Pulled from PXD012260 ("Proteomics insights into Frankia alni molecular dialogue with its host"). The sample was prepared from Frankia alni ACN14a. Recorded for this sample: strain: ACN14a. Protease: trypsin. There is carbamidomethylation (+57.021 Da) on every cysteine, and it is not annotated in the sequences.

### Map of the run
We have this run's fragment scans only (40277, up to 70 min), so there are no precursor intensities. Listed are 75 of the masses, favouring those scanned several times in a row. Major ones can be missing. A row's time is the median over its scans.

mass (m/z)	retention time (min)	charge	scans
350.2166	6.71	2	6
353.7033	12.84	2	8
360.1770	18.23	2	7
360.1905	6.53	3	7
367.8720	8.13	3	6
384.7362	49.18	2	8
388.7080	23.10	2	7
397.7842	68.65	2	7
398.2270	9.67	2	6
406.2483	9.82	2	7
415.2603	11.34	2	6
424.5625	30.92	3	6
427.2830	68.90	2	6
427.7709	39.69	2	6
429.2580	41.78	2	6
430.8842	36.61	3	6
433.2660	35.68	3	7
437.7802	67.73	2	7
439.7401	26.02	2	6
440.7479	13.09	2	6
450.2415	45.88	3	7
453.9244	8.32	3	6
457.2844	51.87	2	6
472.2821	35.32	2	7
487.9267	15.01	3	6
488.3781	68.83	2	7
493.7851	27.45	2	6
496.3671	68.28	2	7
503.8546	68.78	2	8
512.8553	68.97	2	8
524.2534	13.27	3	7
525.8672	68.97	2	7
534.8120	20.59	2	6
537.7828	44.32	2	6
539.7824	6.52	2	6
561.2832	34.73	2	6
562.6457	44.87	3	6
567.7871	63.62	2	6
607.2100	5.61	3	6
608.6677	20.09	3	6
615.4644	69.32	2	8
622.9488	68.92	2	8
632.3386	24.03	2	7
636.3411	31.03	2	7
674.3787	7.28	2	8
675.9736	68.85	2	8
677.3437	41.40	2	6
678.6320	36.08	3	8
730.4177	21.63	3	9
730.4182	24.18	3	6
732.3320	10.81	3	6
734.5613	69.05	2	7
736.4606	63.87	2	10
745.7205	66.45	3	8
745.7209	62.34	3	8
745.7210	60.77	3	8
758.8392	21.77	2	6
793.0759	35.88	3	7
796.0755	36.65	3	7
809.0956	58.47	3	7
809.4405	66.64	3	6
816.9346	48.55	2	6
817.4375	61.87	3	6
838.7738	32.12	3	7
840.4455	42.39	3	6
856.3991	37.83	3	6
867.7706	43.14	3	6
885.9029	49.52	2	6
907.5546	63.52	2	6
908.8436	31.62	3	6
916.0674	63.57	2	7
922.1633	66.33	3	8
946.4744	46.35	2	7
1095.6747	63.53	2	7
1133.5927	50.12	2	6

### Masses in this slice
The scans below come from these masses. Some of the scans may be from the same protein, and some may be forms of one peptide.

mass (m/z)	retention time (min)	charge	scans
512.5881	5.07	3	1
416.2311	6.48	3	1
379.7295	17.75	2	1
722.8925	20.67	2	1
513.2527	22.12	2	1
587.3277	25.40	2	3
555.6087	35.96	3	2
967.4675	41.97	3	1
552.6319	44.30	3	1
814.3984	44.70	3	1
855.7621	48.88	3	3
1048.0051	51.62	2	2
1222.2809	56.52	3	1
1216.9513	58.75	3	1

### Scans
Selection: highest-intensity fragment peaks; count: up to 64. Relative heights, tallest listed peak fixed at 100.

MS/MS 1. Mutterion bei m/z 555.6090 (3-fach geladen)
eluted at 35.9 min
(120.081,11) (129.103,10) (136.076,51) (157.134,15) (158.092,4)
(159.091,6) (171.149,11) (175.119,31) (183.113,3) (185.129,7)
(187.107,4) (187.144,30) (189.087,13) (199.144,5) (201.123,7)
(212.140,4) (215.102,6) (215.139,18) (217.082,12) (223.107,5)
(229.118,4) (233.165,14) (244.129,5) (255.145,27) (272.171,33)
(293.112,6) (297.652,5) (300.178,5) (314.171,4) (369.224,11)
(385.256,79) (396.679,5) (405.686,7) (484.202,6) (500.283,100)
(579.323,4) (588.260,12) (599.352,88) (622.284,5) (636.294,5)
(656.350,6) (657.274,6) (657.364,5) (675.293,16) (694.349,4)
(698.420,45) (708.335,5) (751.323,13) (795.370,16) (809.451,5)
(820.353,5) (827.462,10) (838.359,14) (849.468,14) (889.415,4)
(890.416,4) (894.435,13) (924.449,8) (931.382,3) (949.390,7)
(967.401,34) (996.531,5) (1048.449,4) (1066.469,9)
Rank 1: SEDKGASYEVVDIPR - 99%
Matched peaks: y1 at 175.12, y2 at 272.17, y3 at 385.26, y4 at 500.28, y5 at 599.35, y5++ at 300.18, y6 at 698.42, y7 at 827.46, b2 at 217.08, b6 at 588.26, b7 at 675.29, b8 at 838.36, b9 at 967.40, b9++ at 484.20, b10 at 1066.47, y1-NH3 at 158.09, y2-NH3 at 255.15, y7-H2O at 809.45, b8-H2O at 820.35, b9-H2O at 949.39, b10-H2O at 1048.45, a2 at 189.09, int(VV-CO) at 171.15, int(VD-CO) at 187.11, int(VV) at 199.14, int(EV-CO) at 201.12, int(VD) at 215.10, int(EV) at 229.12, int(DK) at 244.13, int(YE) at 293.11, int(VVD) at 314.17, Y immonium at 136.08

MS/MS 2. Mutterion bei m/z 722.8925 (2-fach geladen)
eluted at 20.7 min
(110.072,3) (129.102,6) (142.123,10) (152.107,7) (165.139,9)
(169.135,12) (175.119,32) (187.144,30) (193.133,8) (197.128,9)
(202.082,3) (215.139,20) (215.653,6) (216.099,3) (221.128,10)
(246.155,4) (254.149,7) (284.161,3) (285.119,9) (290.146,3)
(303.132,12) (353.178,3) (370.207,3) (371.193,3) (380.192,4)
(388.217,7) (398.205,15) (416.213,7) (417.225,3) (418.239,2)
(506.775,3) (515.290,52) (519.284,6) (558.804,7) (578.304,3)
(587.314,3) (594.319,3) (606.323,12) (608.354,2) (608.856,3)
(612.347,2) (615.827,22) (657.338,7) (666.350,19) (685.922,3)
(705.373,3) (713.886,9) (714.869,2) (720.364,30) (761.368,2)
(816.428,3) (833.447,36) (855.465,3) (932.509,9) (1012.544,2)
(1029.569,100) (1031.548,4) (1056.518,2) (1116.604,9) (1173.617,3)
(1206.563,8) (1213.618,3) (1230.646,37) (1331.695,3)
Rank 1: LTGGSPVLNSTKDR - 99%
Matched peaks: y1 at 175.12, y2 at 290.15, y3 at 418.24, y4 at 519.28, y5 at 606.32, y6 at 720.36, y7 at 833.45, y7++ at 417.23, y8 at 932.51, y9 at 1029.57, y9++ at 515.29, y10 at 1116.60, y10++ at 558.80, y11 at 1173.62, y11++ at 587.31, y12 at 1230.65, y12++ at 615.83, y13 at 1331.70, y13++ at 666.35, b2 at 215.14, b5 at 416.21, y7-NH3 at 816.43, y9-NH3 at 1012.54, y9-NH3++ at 506.78, y11-H2O++ at 578.30, y12-NH3 at 1213.62, y13-H2O++ at 657.34, b2-H2O at 197.13, b3-H2O at 254.15, b5-H2O at 398.21, b7-H2O at 594.32, a2 at 187.14, a5 at 388.22, precursor-H2O++ at 713.89, int(NS) at 202.08, int(TGG) at 216.10, int(SPV) at 284.16, int(NST-H2O) at 285.12, int(NST) at 303.13

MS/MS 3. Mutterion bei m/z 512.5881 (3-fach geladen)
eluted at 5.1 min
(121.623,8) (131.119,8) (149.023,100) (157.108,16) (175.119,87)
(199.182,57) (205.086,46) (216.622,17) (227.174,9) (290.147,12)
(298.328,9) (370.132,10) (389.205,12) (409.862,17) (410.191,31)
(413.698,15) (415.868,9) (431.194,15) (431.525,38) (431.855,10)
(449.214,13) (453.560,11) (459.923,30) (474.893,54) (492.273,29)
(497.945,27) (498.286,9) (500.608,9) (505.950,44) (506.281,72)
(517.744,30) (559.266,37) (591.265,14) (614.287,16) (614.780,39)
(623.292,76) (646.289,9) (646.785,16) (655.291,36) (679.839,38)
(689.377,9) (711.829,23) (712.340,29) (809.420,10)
Rank 1: ILQM(ox)HANHREDR - 99%
Matched peaks: y1 at 175.12, y2 at 290.15, y5 at 712.34, y6++ at 413.70, y7++ at 449.21, y8++ at 517.74, y9++ at 591.27, y10++ at 655.29, y11++ at 711.83, y11+++ at 474.89, b2 at 227.17, y1-H2O at 157.11, y9-CH4SO++ at 559.27, y10-CH4SO++ at 623.29, y10-H2O++ at 646.29, y10-NH3++ at 646.79, a2 at 199.18

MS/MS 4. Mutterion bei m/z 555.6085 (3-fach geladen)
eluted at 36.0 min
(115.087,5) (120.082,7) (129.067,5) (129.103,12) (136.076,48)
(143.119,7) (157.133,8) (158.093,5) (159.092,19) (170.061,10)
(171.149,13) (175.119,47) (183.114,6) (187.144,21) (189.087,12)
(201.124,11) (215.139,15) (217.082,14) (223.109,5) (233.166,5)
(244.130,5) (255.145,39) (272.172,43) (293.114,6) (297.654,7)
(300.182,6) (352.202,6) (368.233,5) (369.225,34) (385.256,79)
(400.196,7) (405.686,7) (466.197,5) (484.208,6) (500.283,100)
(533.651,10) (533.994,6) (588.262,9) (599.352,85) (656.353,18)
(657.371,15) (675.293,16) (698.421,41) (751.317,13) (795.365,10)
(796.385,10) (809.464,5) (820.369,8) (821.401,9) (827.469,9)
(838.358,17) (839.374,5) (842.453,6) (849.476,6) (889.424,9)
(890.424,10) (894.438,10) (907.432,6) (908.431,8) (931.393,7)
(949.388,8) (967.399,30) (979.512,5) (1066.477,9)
Same precursor as scan 1 and at about the same time. Shared peaks include scan 1's y1, y2, y3, y4, y5, y5++, y6 and y7.
Rank 1: SEDKGASYEVVDIPR - 99%
Matched peaks: y1 at 175.12, y2 at 272.17, y3 at 385.26, y4 at 500.28, y5 at 599.35, y5++ at 300.18, y6 at 698.42, y7 at 827.47, b2 at 217.08, b6 at 588.26, b7 at 675.29, b8 at 838.36, b9 at 967.40, b9++ at 484.21, b10 at 1066.48, y1-NH3 at 158.09, y2-NH3 at 255.15, y3-NH3 at 368.23, b9-H2O at 949.39, a2 at 189.09, int(GA) at 129.07, int(DK) at 244.13, int(YE) at 293.11, Y immonium at 136.08

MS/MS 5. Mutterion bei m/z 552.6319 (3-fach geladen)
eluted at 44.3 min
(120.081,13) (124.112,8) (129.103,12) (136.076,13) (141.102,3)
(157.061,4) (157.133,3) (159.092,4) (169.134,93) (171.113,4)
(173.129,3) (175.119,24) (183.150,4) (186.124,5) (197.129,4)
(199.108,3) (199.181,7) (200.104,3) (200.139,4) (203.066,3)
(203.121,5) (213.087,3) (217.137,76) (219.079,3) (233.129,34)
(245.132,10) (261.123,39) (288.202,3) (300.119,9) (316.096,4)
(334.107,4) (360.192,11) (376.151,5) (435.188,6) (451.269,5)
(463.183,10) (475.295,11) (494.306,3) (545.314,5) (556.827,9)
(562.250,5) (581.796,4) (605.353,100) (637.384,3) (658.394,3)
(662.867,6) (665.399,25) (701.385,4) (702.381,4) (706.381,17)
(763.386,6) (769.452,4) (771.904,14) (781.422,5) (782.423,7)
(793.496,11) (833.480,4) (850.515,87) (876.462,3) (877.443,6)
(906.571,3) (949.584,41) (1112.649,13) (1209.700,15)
Rank 1: IMSDPYVGKLTYIR - 99%
Matched peaks: y1 at 175.12, y2 at 288.20, y3 at 451.27, y5 at 665.40, y6 at 793.50, y7 at 850.52, y8 at 949.58, y8++ at 475.30, y9 at 1112.65, y9++ at 556.83, y10 at 1209.70, y10++ at 605.35, y11++ at 662.87, y12++ at 706.38, y13++ at 771.90, b2 at 245.13, y13-NH3++ at 763.39, a2 at 217.14, int(GK) at 186.12, int(SD) at 203.07, int(DP) at 213.09, int(MS) at 219.08, int(PY-CO) at 233.13, int(PY) at 261.12, int(SDP) at 300.12, int(MSD-H2O) at 316.10, int(MSD) at 334.11, int(PYV) at 360.19, int(DPY) at 376.15, int(SDPY) at 463.18, int(PYVGKL) at 658.39, Y immonium at 136.08

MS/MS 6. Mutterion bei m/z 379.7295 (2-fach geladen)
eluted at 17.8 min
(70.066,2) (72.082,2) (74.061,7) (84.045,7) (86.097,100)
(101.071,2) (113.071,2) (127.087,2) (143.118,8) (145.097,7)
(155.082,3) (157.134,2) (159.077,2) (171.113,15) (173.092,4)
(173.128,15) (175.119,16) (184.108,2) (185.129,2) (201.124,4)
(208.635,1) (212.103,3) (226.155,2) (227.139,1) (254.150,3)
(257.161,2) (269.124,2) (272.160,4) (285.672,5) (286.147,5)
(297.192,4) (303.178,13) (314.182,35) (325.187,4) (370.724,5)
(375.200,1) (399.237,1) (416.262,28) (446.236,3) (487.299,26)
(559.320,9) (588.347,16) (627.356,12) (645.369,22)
Rank 1: LGTAIQR - 99%
Matched peaks: y1 at 175.12, y2 at 303.18, y3 at 416.26, y4 at 487.30, y5 at 588.35, y6 at 645.37, b2 at 171.11, b3 at 272.16, y3-NH3 at 399.24, y5-H2O++ at 285.67, y6-H2O at 627.36, y6-H2O++ at 314.18, b3-H2O at 254.15, b4-H2O at 325.19, a2 at 143.12, precursor-H2O++ at 370.72, int(TA-CO) at 145.10, int(TA-H2O) at 155.08, int(AI-CO) at 157.13, int(GT) at 159.08, int(TA) at 173.09, int(AI) at 185.13, T immonium at 74.06, Q-NH3 immonium at 84.05, L/I immonium at 86.10, Q immonium at 101.07

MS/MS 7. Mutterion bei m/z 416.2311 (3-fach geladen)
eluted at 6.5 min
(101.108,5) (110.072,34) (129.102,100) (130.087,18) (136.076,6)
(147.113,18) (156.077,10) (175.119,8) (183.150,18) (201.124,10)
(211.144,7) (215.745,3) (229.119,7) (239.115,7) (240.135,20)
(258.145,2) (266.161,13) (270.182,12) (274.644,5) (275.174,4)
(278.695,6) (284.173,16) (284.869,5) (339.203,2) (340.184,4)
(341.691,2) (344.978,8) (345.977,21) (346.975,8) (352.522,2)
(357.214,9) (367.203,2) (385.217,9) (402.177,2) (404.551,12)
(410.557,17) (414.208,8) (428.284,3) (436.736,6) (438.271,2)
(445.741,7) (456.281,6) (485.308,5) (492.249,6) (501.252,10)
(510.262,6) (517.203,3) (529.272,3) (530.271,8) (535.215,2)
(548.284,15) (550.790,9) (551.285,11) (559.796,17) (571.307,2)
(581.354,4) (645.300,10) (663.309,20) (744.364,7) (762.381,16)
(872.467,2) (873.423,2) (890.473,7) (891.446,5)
Rank 1: KVEKVDYTHK - 99%
Matched peaks: y1 at 147.11, y2 at 284.17, y3 at 385.22, y4 at 548.28, y4++ at 274.64, y5 at 663.31, y6 at 762.38, y7 at 890.47, y7++ at 445.74, y8++ at 510.26, y9++ at 559.80, b3 at 357.21, b4 at 485.31, b9++ at 550.79, y1-H2O at 129.10, y1-NH3 at 130.09, y2-H2O at 266.16, y4-H2O at 530.27, y5-H2O at 645.30, y6-H2O at 744.36, y7-H2O at 872.47, y7-H2O++ at 436.74, y8-H2O++ at 501.25, y9-NH3++ at 551.29, b2-NH3 at 211.14, b3-H2O at 339.20, b3-NH3 at 340.18, b6-NH3++ at 341.69, a1 at 101.11, precursor-NH3+++ at 410.56, int(VE-CO) at 201.12, int(VE) at 229.12, int(TH) at 239.12, int(EK-H2O) at 240.14, int(EK) at 258.15, int(YTH) at 402.18, int(VEKV) at 456.28, int(DYTH) at 517.20, H immonium at 110.07, Y immonium at 136.08

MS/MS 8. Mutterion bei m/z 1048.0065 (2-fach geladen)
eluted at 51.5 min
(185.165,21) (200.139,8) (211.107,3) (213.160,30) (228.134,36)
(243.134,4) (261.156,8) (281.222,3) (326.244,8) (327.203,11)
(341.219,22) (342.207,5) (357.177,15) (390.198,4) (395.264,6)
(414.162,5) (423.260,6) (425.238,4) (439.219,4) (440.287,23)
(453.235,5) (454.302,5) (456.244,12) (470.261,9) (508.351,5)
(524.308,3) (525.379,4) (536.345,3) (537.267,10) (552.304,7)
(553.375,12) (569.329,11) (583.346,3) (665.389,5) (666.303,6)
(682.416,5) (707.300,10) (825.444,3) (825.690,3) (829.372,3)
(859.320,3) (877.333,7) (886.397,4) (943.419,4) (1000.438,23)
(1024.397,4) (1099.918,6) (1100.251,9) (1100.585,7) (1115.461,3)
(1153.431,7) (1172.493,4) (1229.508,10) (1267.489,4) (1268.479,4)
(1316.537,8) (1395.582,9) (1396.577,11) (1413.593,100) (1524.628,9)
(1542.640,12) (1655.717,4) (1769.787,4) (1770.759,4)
Rank 1: VIINLEPSGGDGGGYEFENK - 99%
Matched peaks: y2 at 261.16, y3 at 390.20, y4 at 537.27, y5 at 666.30, y6 at 829.37, y7 at 886.40, y8 at 943.42, y9 at 1000.44, y10 at 1115.46, y11 at 1172.49, y12 at 1229.51, y13 at 1316.54, y14 at 1413.59, y14++ at 707.30, y15 at 1542.64, y16 at 1655.72, b2 at 213.16, b3 at 326.24, b4 at 440.29, b5 at 553.38, b6 at 682.42, y14-H2O at 1395.58, y14-NH3 at 1396.58, y15-H2O at 1524.63, b4-NH3 at 423.26, b5-NH3 at 536.35, b6-NH3 at 665.39, a2 at 185.17, a5 at 525.38, int(IN-CO) at 200.14, int(IN) at 228.13, int(LE) at 243.13, int(IIN) at 341.22, int(NLE) at 357.18, int(PSGGD) at 414.16, int(IINL) at 454.30, int(INLE) at 470.26

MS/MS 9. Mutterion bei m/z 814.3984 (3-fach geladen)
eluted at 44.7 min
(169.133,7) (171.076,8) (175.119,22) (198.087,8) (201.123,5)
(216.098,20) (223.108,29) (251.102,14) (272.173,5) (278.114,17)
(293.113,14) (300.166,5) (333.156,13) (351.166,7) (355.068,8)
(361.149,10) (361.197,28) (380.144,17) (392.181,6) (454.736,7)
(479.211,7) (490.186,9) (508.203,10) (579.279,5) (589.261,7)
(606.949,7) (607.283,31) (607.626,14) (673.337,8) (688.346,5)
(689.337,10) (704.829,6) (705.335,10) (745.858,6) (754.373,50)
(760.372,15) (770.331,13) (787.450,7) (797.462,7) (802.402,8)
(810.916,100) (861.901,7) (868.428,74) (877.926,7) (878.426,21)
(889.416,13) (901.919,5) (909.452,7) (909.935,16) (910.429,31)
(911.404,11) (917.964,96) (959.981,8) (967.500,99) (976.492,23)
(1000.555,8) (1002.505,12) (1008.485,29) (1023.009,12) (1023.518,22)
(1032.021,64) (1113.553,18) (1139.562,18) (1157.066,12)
Rank 1: GASYEVVDIPRDHLEAAQEWR - 99%
Matched peaks: y1 at 175.12, y2 at 361.20, y5 at 689.34, y6 at 760.37, y7 at 889.42, y8 at 1002.51, y9 at 1139.56, y12++ at 754.37, y13++ at 810.92, y14++ at 868.43, y15++ at 917.96, y16++ at 967.50, y17++ at 1032.02, y18++ at 1113.55, y19++ at 1157.07, b3 at 216.10, b5 at 508.20, y12-NH3++ at 745.86, y13-NH3++ at 802.40, y15-NH3++ at 909.45, y17-H2O++ at 1023.01, y17-NH3++ at 1023.52, b3-H2O at 198.09, b4-H2O at 361.15, b6-H2O at 589.26, int(SY-CO) at 223.11, int(SY) at 251.10, int(YE) at 293.11, int(SYE) at 380.14, int(YEV) at 392.18, int(SYEV) at 479.21

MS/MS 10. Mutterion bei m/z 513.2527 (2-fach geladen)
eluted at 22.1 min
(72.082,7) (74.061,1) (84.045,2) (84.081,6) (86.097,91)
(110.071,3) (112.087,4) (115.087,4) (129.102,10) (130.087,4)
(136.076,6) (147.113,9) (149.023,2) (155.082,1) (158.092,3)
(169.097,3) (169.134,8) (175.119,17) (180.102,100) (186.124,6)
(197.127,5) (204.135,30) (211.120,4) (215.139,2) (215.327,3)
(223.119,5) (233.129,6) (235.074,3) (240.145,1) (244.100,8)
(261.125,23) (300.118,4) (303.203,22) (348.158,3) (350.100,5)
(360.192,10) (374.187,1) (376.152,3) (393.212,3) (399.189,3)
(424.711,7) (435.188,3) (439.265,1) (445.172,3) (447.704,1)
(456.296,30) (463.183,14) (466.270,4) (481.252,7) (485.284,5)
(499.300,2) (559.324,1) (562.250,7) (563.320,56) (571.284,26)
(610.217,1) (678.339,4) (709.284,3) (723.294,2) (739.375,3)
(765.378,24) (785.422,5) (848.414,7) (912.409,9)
Rank 1: IM(ox)SDPYVGK - 99%
Matched peaks: y1 at 147.11, y2 at 204.14, y3 at 303.20, y4 at 466.27, y5 at 563.32, y6 at 678.34, y7 at 765.38, y8 at 912.41, b2 at 261.13, b3 at 348.16, b4 at 463.18, b6 at 723.29, y1-H2O at 129.10, y1-NH3 at 130.09, y2-H2O at 186.12, y7-H2O++ at 374.19, y8-CH4SO at 848.41, y8-H2O++ at 447.70, b2-CH4SO at 197.13, b4-CH4SO at 399.19, b4-H2O at 445.17, a2 at 233.13, a4 at 435.19, precursor-CH4SO++ at 481.25, int(M(ox)S) at 235.07, int(SDP) at 300.12, int(M(ox)SD) at 350.10, int(PYV) at 360.19, int(DPY) at 376.15, V immonium at 72.08, K-NH3 immonium at 84.08, L/I immonium at 86.10, Y immonium at 136.08

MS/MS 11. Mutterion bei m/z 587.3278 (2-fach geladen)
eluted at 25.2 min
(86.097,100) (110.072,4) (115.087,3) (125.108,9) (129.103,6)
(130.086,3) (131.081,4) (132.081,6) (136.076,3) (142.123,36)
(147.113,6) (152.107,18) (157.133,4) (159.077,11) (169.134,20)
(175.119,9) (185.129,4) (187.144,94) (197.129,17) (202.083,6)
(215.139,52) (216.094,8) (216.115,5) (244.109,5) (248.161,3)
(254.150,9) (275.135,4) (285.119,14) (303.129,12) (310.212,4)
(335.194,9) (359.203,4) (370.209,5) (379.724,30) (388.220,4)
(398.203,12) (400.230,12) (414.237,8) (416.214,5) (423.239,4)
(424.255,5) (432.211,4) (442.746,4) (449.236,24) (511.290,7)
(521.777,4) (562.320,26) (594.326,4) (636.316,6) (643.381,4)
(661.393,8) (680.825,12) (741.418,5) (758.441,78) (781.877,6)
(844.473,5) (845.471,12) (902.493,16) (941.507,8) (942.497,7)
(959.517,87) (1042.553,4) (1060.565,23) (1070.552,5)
Relative to scan 2, the neutral mass is about 271.13 Da lighter. The peaks in common include scan 2's b2 and b5. Moved by the same mass: scan 2's y3 to 147.11 (y1 here), y4 to 248.16 (y2 here), y5 to 335.19 (y3 here), y6 to 449.24 (y4 here), y7 to 562.32 (y5 here).
Rank 1: LTGGSPVLNSTK - 99%
Matched peaks: y1 at 147.11, y2 at 248.16, y3 at 335.19, y4 at 449.24, y5 at 562.32, y6 at 661.39, y7 at 758.44, y7++ at 379.72, y8 at 845.47, y8++ at 423.24, y9 at 902.49, y10 at 959.52, y11 at 1060.57, b2 at 215.14, b5 at 416.21, y1-H2O at 129.10, y1-NH3 at 130.09, y4-NH3 at 432.21, y6-H2O at 643.38, y7-NH3 at 741.42, y8-H2O++ at 414.24, y9-H2O++ at 442.75, y10-H2O at 941.51, y10-NH3 at 942.50, y11-H2O at 1042.55, y11-H2O++ at 521.78, b2-H2O at 197.13, b3-H2O at 254.15, b5-H2O at 398.20, b7-H2O at 594.33, a2 at 187.14, a5 at 388.22, int(TG-CO) at 131.08, int(TG) at 159.08, int(NS) at 202.08, int(NST-H2O) at 285.12, int(NST) at 303.13, int(PVL) at 310.21, int(PVLN) at 424.26, int(PVLNS) at 511.29, L/I immonium at 86.10

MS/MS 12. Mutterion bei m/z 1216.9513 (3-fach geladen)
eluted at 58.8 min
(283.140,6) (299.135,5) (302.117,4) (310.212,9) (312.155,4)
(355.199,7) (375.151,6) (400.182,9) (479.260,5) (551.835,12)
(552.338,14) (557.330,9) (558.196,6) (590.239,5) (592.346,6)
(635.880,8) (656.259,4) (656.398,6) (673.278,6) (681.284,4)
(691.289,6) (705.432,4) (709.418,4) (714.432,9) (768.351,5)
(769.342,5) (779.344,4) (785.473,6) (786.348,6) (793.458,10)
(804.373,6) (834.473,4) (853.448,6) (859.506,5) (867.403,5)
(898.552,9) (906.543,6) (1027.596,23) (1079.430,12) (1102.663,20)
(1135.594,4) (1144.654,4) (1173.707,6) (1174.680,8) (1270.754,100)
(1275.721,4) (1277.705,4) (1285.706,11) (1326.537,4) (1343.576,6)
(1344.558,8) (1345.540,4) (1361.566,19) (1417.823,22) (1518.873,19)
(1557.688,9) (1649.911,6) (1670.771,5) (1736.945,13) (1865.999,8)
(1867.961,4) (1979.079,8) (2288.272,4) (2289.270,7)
Rank 1: NTTTGDTLCDPNAPVILESMTFPAPVIHVAIEPK - 99%
Matched peaks: y5 at 557.33, y6 at 656.40, y7 at 793.46, y8 at 906.54, y10 at 1102.66, y10++ at 551.84, y11 at 1173.71, y12 at 1270.75, y12++ at 635.88, y13 at 1417.82, y13++ at 709.42, y14 at 1518.87, y15 at 1649.91, y16 at 1736.95, y17 at 1866.00, y18 at 1979.08, y21 at 2288.27, y24++ at 1285.71, b6 at 590.24, b7 at 691.29, b8 at 804.37, b10 at 1079.43, b13 at 1361.57, b15 at 1557.69, b16 at 1670.77, y3-H2O at 355.20, b3-H2O at 299.14, b4-H2O at 400.18, b7-H2O at 673.28, int(PNA) at 283.14, int(PVI) at 310.21, int(TTGD) at 375.15, int(PNAPV) at 479.26, int(PVILE) at 552.34, int(PNAPVI) at 592.35, y21 13C at 2289.27

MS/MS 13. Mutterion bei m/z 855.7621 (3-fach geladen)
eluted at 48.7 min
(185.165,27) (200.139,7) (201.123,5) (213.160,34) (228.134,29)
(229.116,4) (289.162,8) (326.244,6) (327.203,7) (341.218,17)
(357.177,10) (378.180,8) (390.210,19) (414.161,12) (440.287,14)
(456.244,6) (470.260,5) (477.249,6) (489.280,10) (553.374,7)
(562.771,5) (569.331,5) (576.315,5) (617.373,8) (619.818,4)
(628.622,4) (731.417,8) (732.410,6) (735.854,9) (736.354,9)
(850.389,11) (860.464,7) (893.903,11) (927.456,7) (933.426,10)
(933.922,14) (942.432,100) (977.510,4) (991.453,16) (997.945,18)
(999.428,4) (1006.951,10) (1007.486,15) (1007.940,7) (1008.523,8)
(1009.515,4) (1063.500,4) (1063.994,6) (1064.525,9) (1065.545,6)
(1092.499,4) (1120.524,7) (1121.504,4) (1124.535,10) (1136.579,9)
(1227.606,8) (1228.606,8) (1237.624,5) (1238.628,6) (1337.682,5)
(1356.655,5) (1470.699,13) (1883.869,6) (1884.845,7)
Compared with scan 8, this peptide measures about 470.27 Da heavier. The peaks in common include scan 8's b2, b3, b4 and b5. Shifted by that mass: scan 8's y2 to 731.42 (y7 here), y3 to 860.46 (y8 here), y5 to 1136.58 (y10 here), y7 to 1356.66 (y12 here), y9 to 1470.70 (y14 here).
Rank 1: VIINLEPSGGDGGGYEFENKVTGGR - 90%
Matched peaks: y3 at 289.16, y4 at 390.21, y5 at 489.28, y6 at 617.37, y7 at 731.42, y8 at 860.46, y10 at 1136.58, y12 at 1356.66, y14 at 1470.70, y14++ at 735.85, y17++ at 850.39, y18++ at 893.90, y19 at 1883.87, y19++ at 942.43, y20++ at 1006.95, y21++ at 1063.50, y22++ at 1120.52, b2 at 213.16, b3 at 326.24, b4 at 440.29, b5 at 553.37, y19-H2O++ at 933.43, y19-NH3++ at 933.92, y20-H2O++ at 997.95, a2 at 185.17, int(IN-CO) at 200.14, int(VT) at 201.12, int(IN) at 228.13, int(IIN) at 341.22, int(NLE) at 357.18, int(PSGGD) at 414.16, int(INLE) at 470.26, y14++ 13C at 736.35, y21++ 13C at 1063.99

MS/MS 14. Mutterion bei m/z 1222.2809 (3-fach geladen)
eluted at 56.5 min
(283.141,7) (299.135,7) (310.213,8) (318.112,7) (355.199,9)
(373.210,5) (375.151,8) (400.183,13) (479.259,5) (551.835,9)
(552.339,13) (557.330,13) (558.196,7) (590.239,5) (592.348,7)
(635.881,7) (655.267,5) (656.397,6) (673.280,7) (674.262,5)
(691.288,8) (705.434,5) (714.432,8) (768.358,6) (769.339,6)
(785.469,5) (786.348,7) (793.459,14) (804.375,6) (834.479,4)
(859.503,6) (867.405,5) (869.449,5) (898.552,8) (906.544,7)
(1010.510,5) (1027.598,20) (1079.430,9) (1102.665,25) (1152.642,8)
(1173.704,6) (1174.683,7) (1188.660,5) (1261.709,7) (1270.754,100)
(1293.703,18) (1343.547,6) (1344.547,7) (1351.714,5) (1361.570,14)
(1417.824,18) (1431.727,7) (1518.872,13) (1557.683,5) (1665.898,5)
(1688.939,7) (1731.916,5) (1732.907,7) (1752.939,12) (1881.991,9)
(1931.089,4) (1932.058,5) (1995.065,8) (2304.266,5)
Against scan 12, this peptide measures about 15.99 Da heavier. Shared peaks include scan 12's y8, y10, y10++, y11, y12, y12++, y13 and y14. Moved by the same mass: scan 12's y15 to 1665.90, y16 to 1752.94, y17 to 1881.99, y18 to 1995.07, y21 to 2304.27.
Rank 1: NTTTGDTLCDPNAPVILESM(ox)TFPAPVIHVAIEPK - 99%
Matched peaks: y3 at 373.21, y5 at 557.33, y6 at 656.40, y7 at 793.46, y8 at 906.54, y10 at 1102.67, y10++ at 551.84, y11 at 1173.70, y12 at 1270.75, y12++ at 635.88, y13 at 1417.82, y14 at 1518.87, y15 at 1665.90, y16 at 1752.94, y17 at 1881.99, y18 at 1995.07, y21 at 2304.27, y21++ at 1152.64, y24++ at 1293.70, b6 at 590.24, b7 at 691.29, b8 at 804.38, b10 at 1079.43, b13 at 1361.57, b15 at 1557.68, y3-H2O at 355.20, y16-CH4SO at 1688.94, y24-CH4SO++ at 1261.71, b3-H2O at 299.14, b4-H2O at 400.18, b7-H2O at 673.28, b7-NH3 at 674.26, b13-H2O at 1343.55, b13-NH3 at 1344.55, int(PNA) at 283.14, int(PVI) at 310.21, int(TTGD) at 375.15, int(PNAPV) at 479.26, int(PVILE) at 552.34, int(PNAPVI) at 592.35

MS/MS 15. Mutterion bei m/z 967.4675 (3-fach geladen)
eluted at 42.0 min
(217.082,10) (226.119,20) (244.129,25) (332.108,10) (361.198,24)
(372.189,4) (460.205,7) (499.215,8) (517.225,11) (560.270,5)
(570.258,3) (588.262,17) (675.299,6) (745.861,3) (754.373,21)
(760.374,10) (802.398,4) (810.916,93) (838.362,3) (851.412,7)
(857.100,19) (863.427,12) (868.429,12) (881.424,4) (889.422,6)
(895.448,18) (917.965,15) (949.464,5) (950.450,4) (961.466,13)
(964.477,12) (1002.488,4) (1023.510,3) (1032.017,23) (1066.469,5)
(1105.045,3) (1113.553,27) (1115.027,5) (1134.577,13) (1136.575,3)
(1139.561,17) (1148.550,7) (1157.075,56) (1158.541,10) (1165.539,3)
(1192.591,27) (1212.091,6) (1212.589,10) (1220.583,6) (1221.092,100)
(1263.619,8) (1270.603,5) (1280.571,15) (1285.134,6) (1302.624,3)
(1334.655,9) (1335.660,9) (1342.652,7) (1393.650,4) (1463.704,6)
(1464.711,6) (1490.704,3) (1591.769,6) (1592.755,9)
Against scan 9, this peptide measures about 459.21 Da heavier. The peaks in common include that scan's y9, y12++, y13++, y14++, y15++, y17++, y18++ and y19++. Shifted by that mass: that scan's b3 to 675.30 (b7 here).
Rank 1: SEDKGASYEVVDIPRDHLEAAQEWR - 99%
Matched peaks: y2 at 361.20, y6 at 760.37, y7 at 889.42, y8 at 1002.49, y9 at 1139.56, y12++ at 754.37, y13++ at 810.92, y14++ at 868.43, y15++ at 917.97, y17++ at 1032.02, y18++ at 1113.55, y19++ at 1157.08, y20++ at 1192.59, y21++ at 1221.09, y22++ at 1285.13, y22+++ at 857.10, y23++ at 1342.65, y23+++ at 895.45, b2 at 217.08, b3 at 332.11, b4 at 460.21, b5 at 517.23, b6 at 588.26, b7 at 675.30, b8 at 838.36, b10 at 1066.47, b11 at 1165.54, b12 at 1280.57, b13 at 1393.65, b14 at 1490.70, b14++ at 745.86, b16++ at 881.42, b23++ at 1270.60, y13-NH3++ at 802.40, y17-NH3++ at 1023.51, y18-NH3++ at 1105.05, y19-NH3++ at 1148.55, y21-H2O++ at 1212.09, y21-NH3++ at 1212.59, b5-H2O at 499.22, b6-H2O at 570.26, a6 at 560.27, precursor-H2O+++ at 961.47, int(DK) at 244.13, int(DKGA) at 372.19
Likely interfering peptide: NVQGAEAEGITPAEYVER [z=2] - y7 at 863.43, y8 at 964.48, y10 at 1134.58, y11 at 1263.62, y12 at 1334.66, y13 at 1463.70, y15 at 1591.77

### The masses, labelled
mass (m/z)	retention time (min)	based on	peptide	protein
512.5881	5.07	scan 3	ILQM(ox)HANHREDR	fusA
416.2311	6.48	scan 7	KVEKVDYTHK	fusA
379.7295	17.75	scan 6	LGTAIQR	fusA
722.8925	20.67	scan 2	LTGGSPVLNSTKDR	fusA
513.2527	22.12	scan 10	IM(ox)SDPYVGK	fusA
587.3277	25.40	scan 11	LTGGSPVLNSTK	fusA
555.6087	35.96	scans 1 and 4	SEDKGASYEVVDIPR	fusA
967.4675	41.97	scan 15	SEDKGASYEVVDIPRDHLEAAQEWR	fusA
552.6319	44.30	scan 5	IMSDPYVGKLTYIR	fusA
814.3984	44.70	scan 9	GASYEVVDIPRDHLEAAQEWR	fusA
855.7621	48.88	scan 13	VIINLEPSGGDGGGYEFENKVTGGR	fusA
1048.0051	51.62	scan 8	VIINLEPSGGDGGGYEFENK	fusA
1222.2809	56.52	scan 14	NTTTGDTLCDPNAPVILESM(ox)TFPAPVIHVAIEPK	fusA
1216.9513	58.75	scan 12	NTTTGDTLCDPNAPVILESMTFPAPVIHVAIEPK	fusA

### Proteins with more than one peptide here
- Scans 1, 2, 3, 4, 5, 6, 7, 8, 9, 10, 11, 12, 13, 14 and 15: 13 peptides of Elongation factor G (fusA, Q0RRS4). These scans cover residues 190-214, 319-332, 338-351, 358-369, 385-418, 426-432, 492-501 and 513-537 of its 698 residues.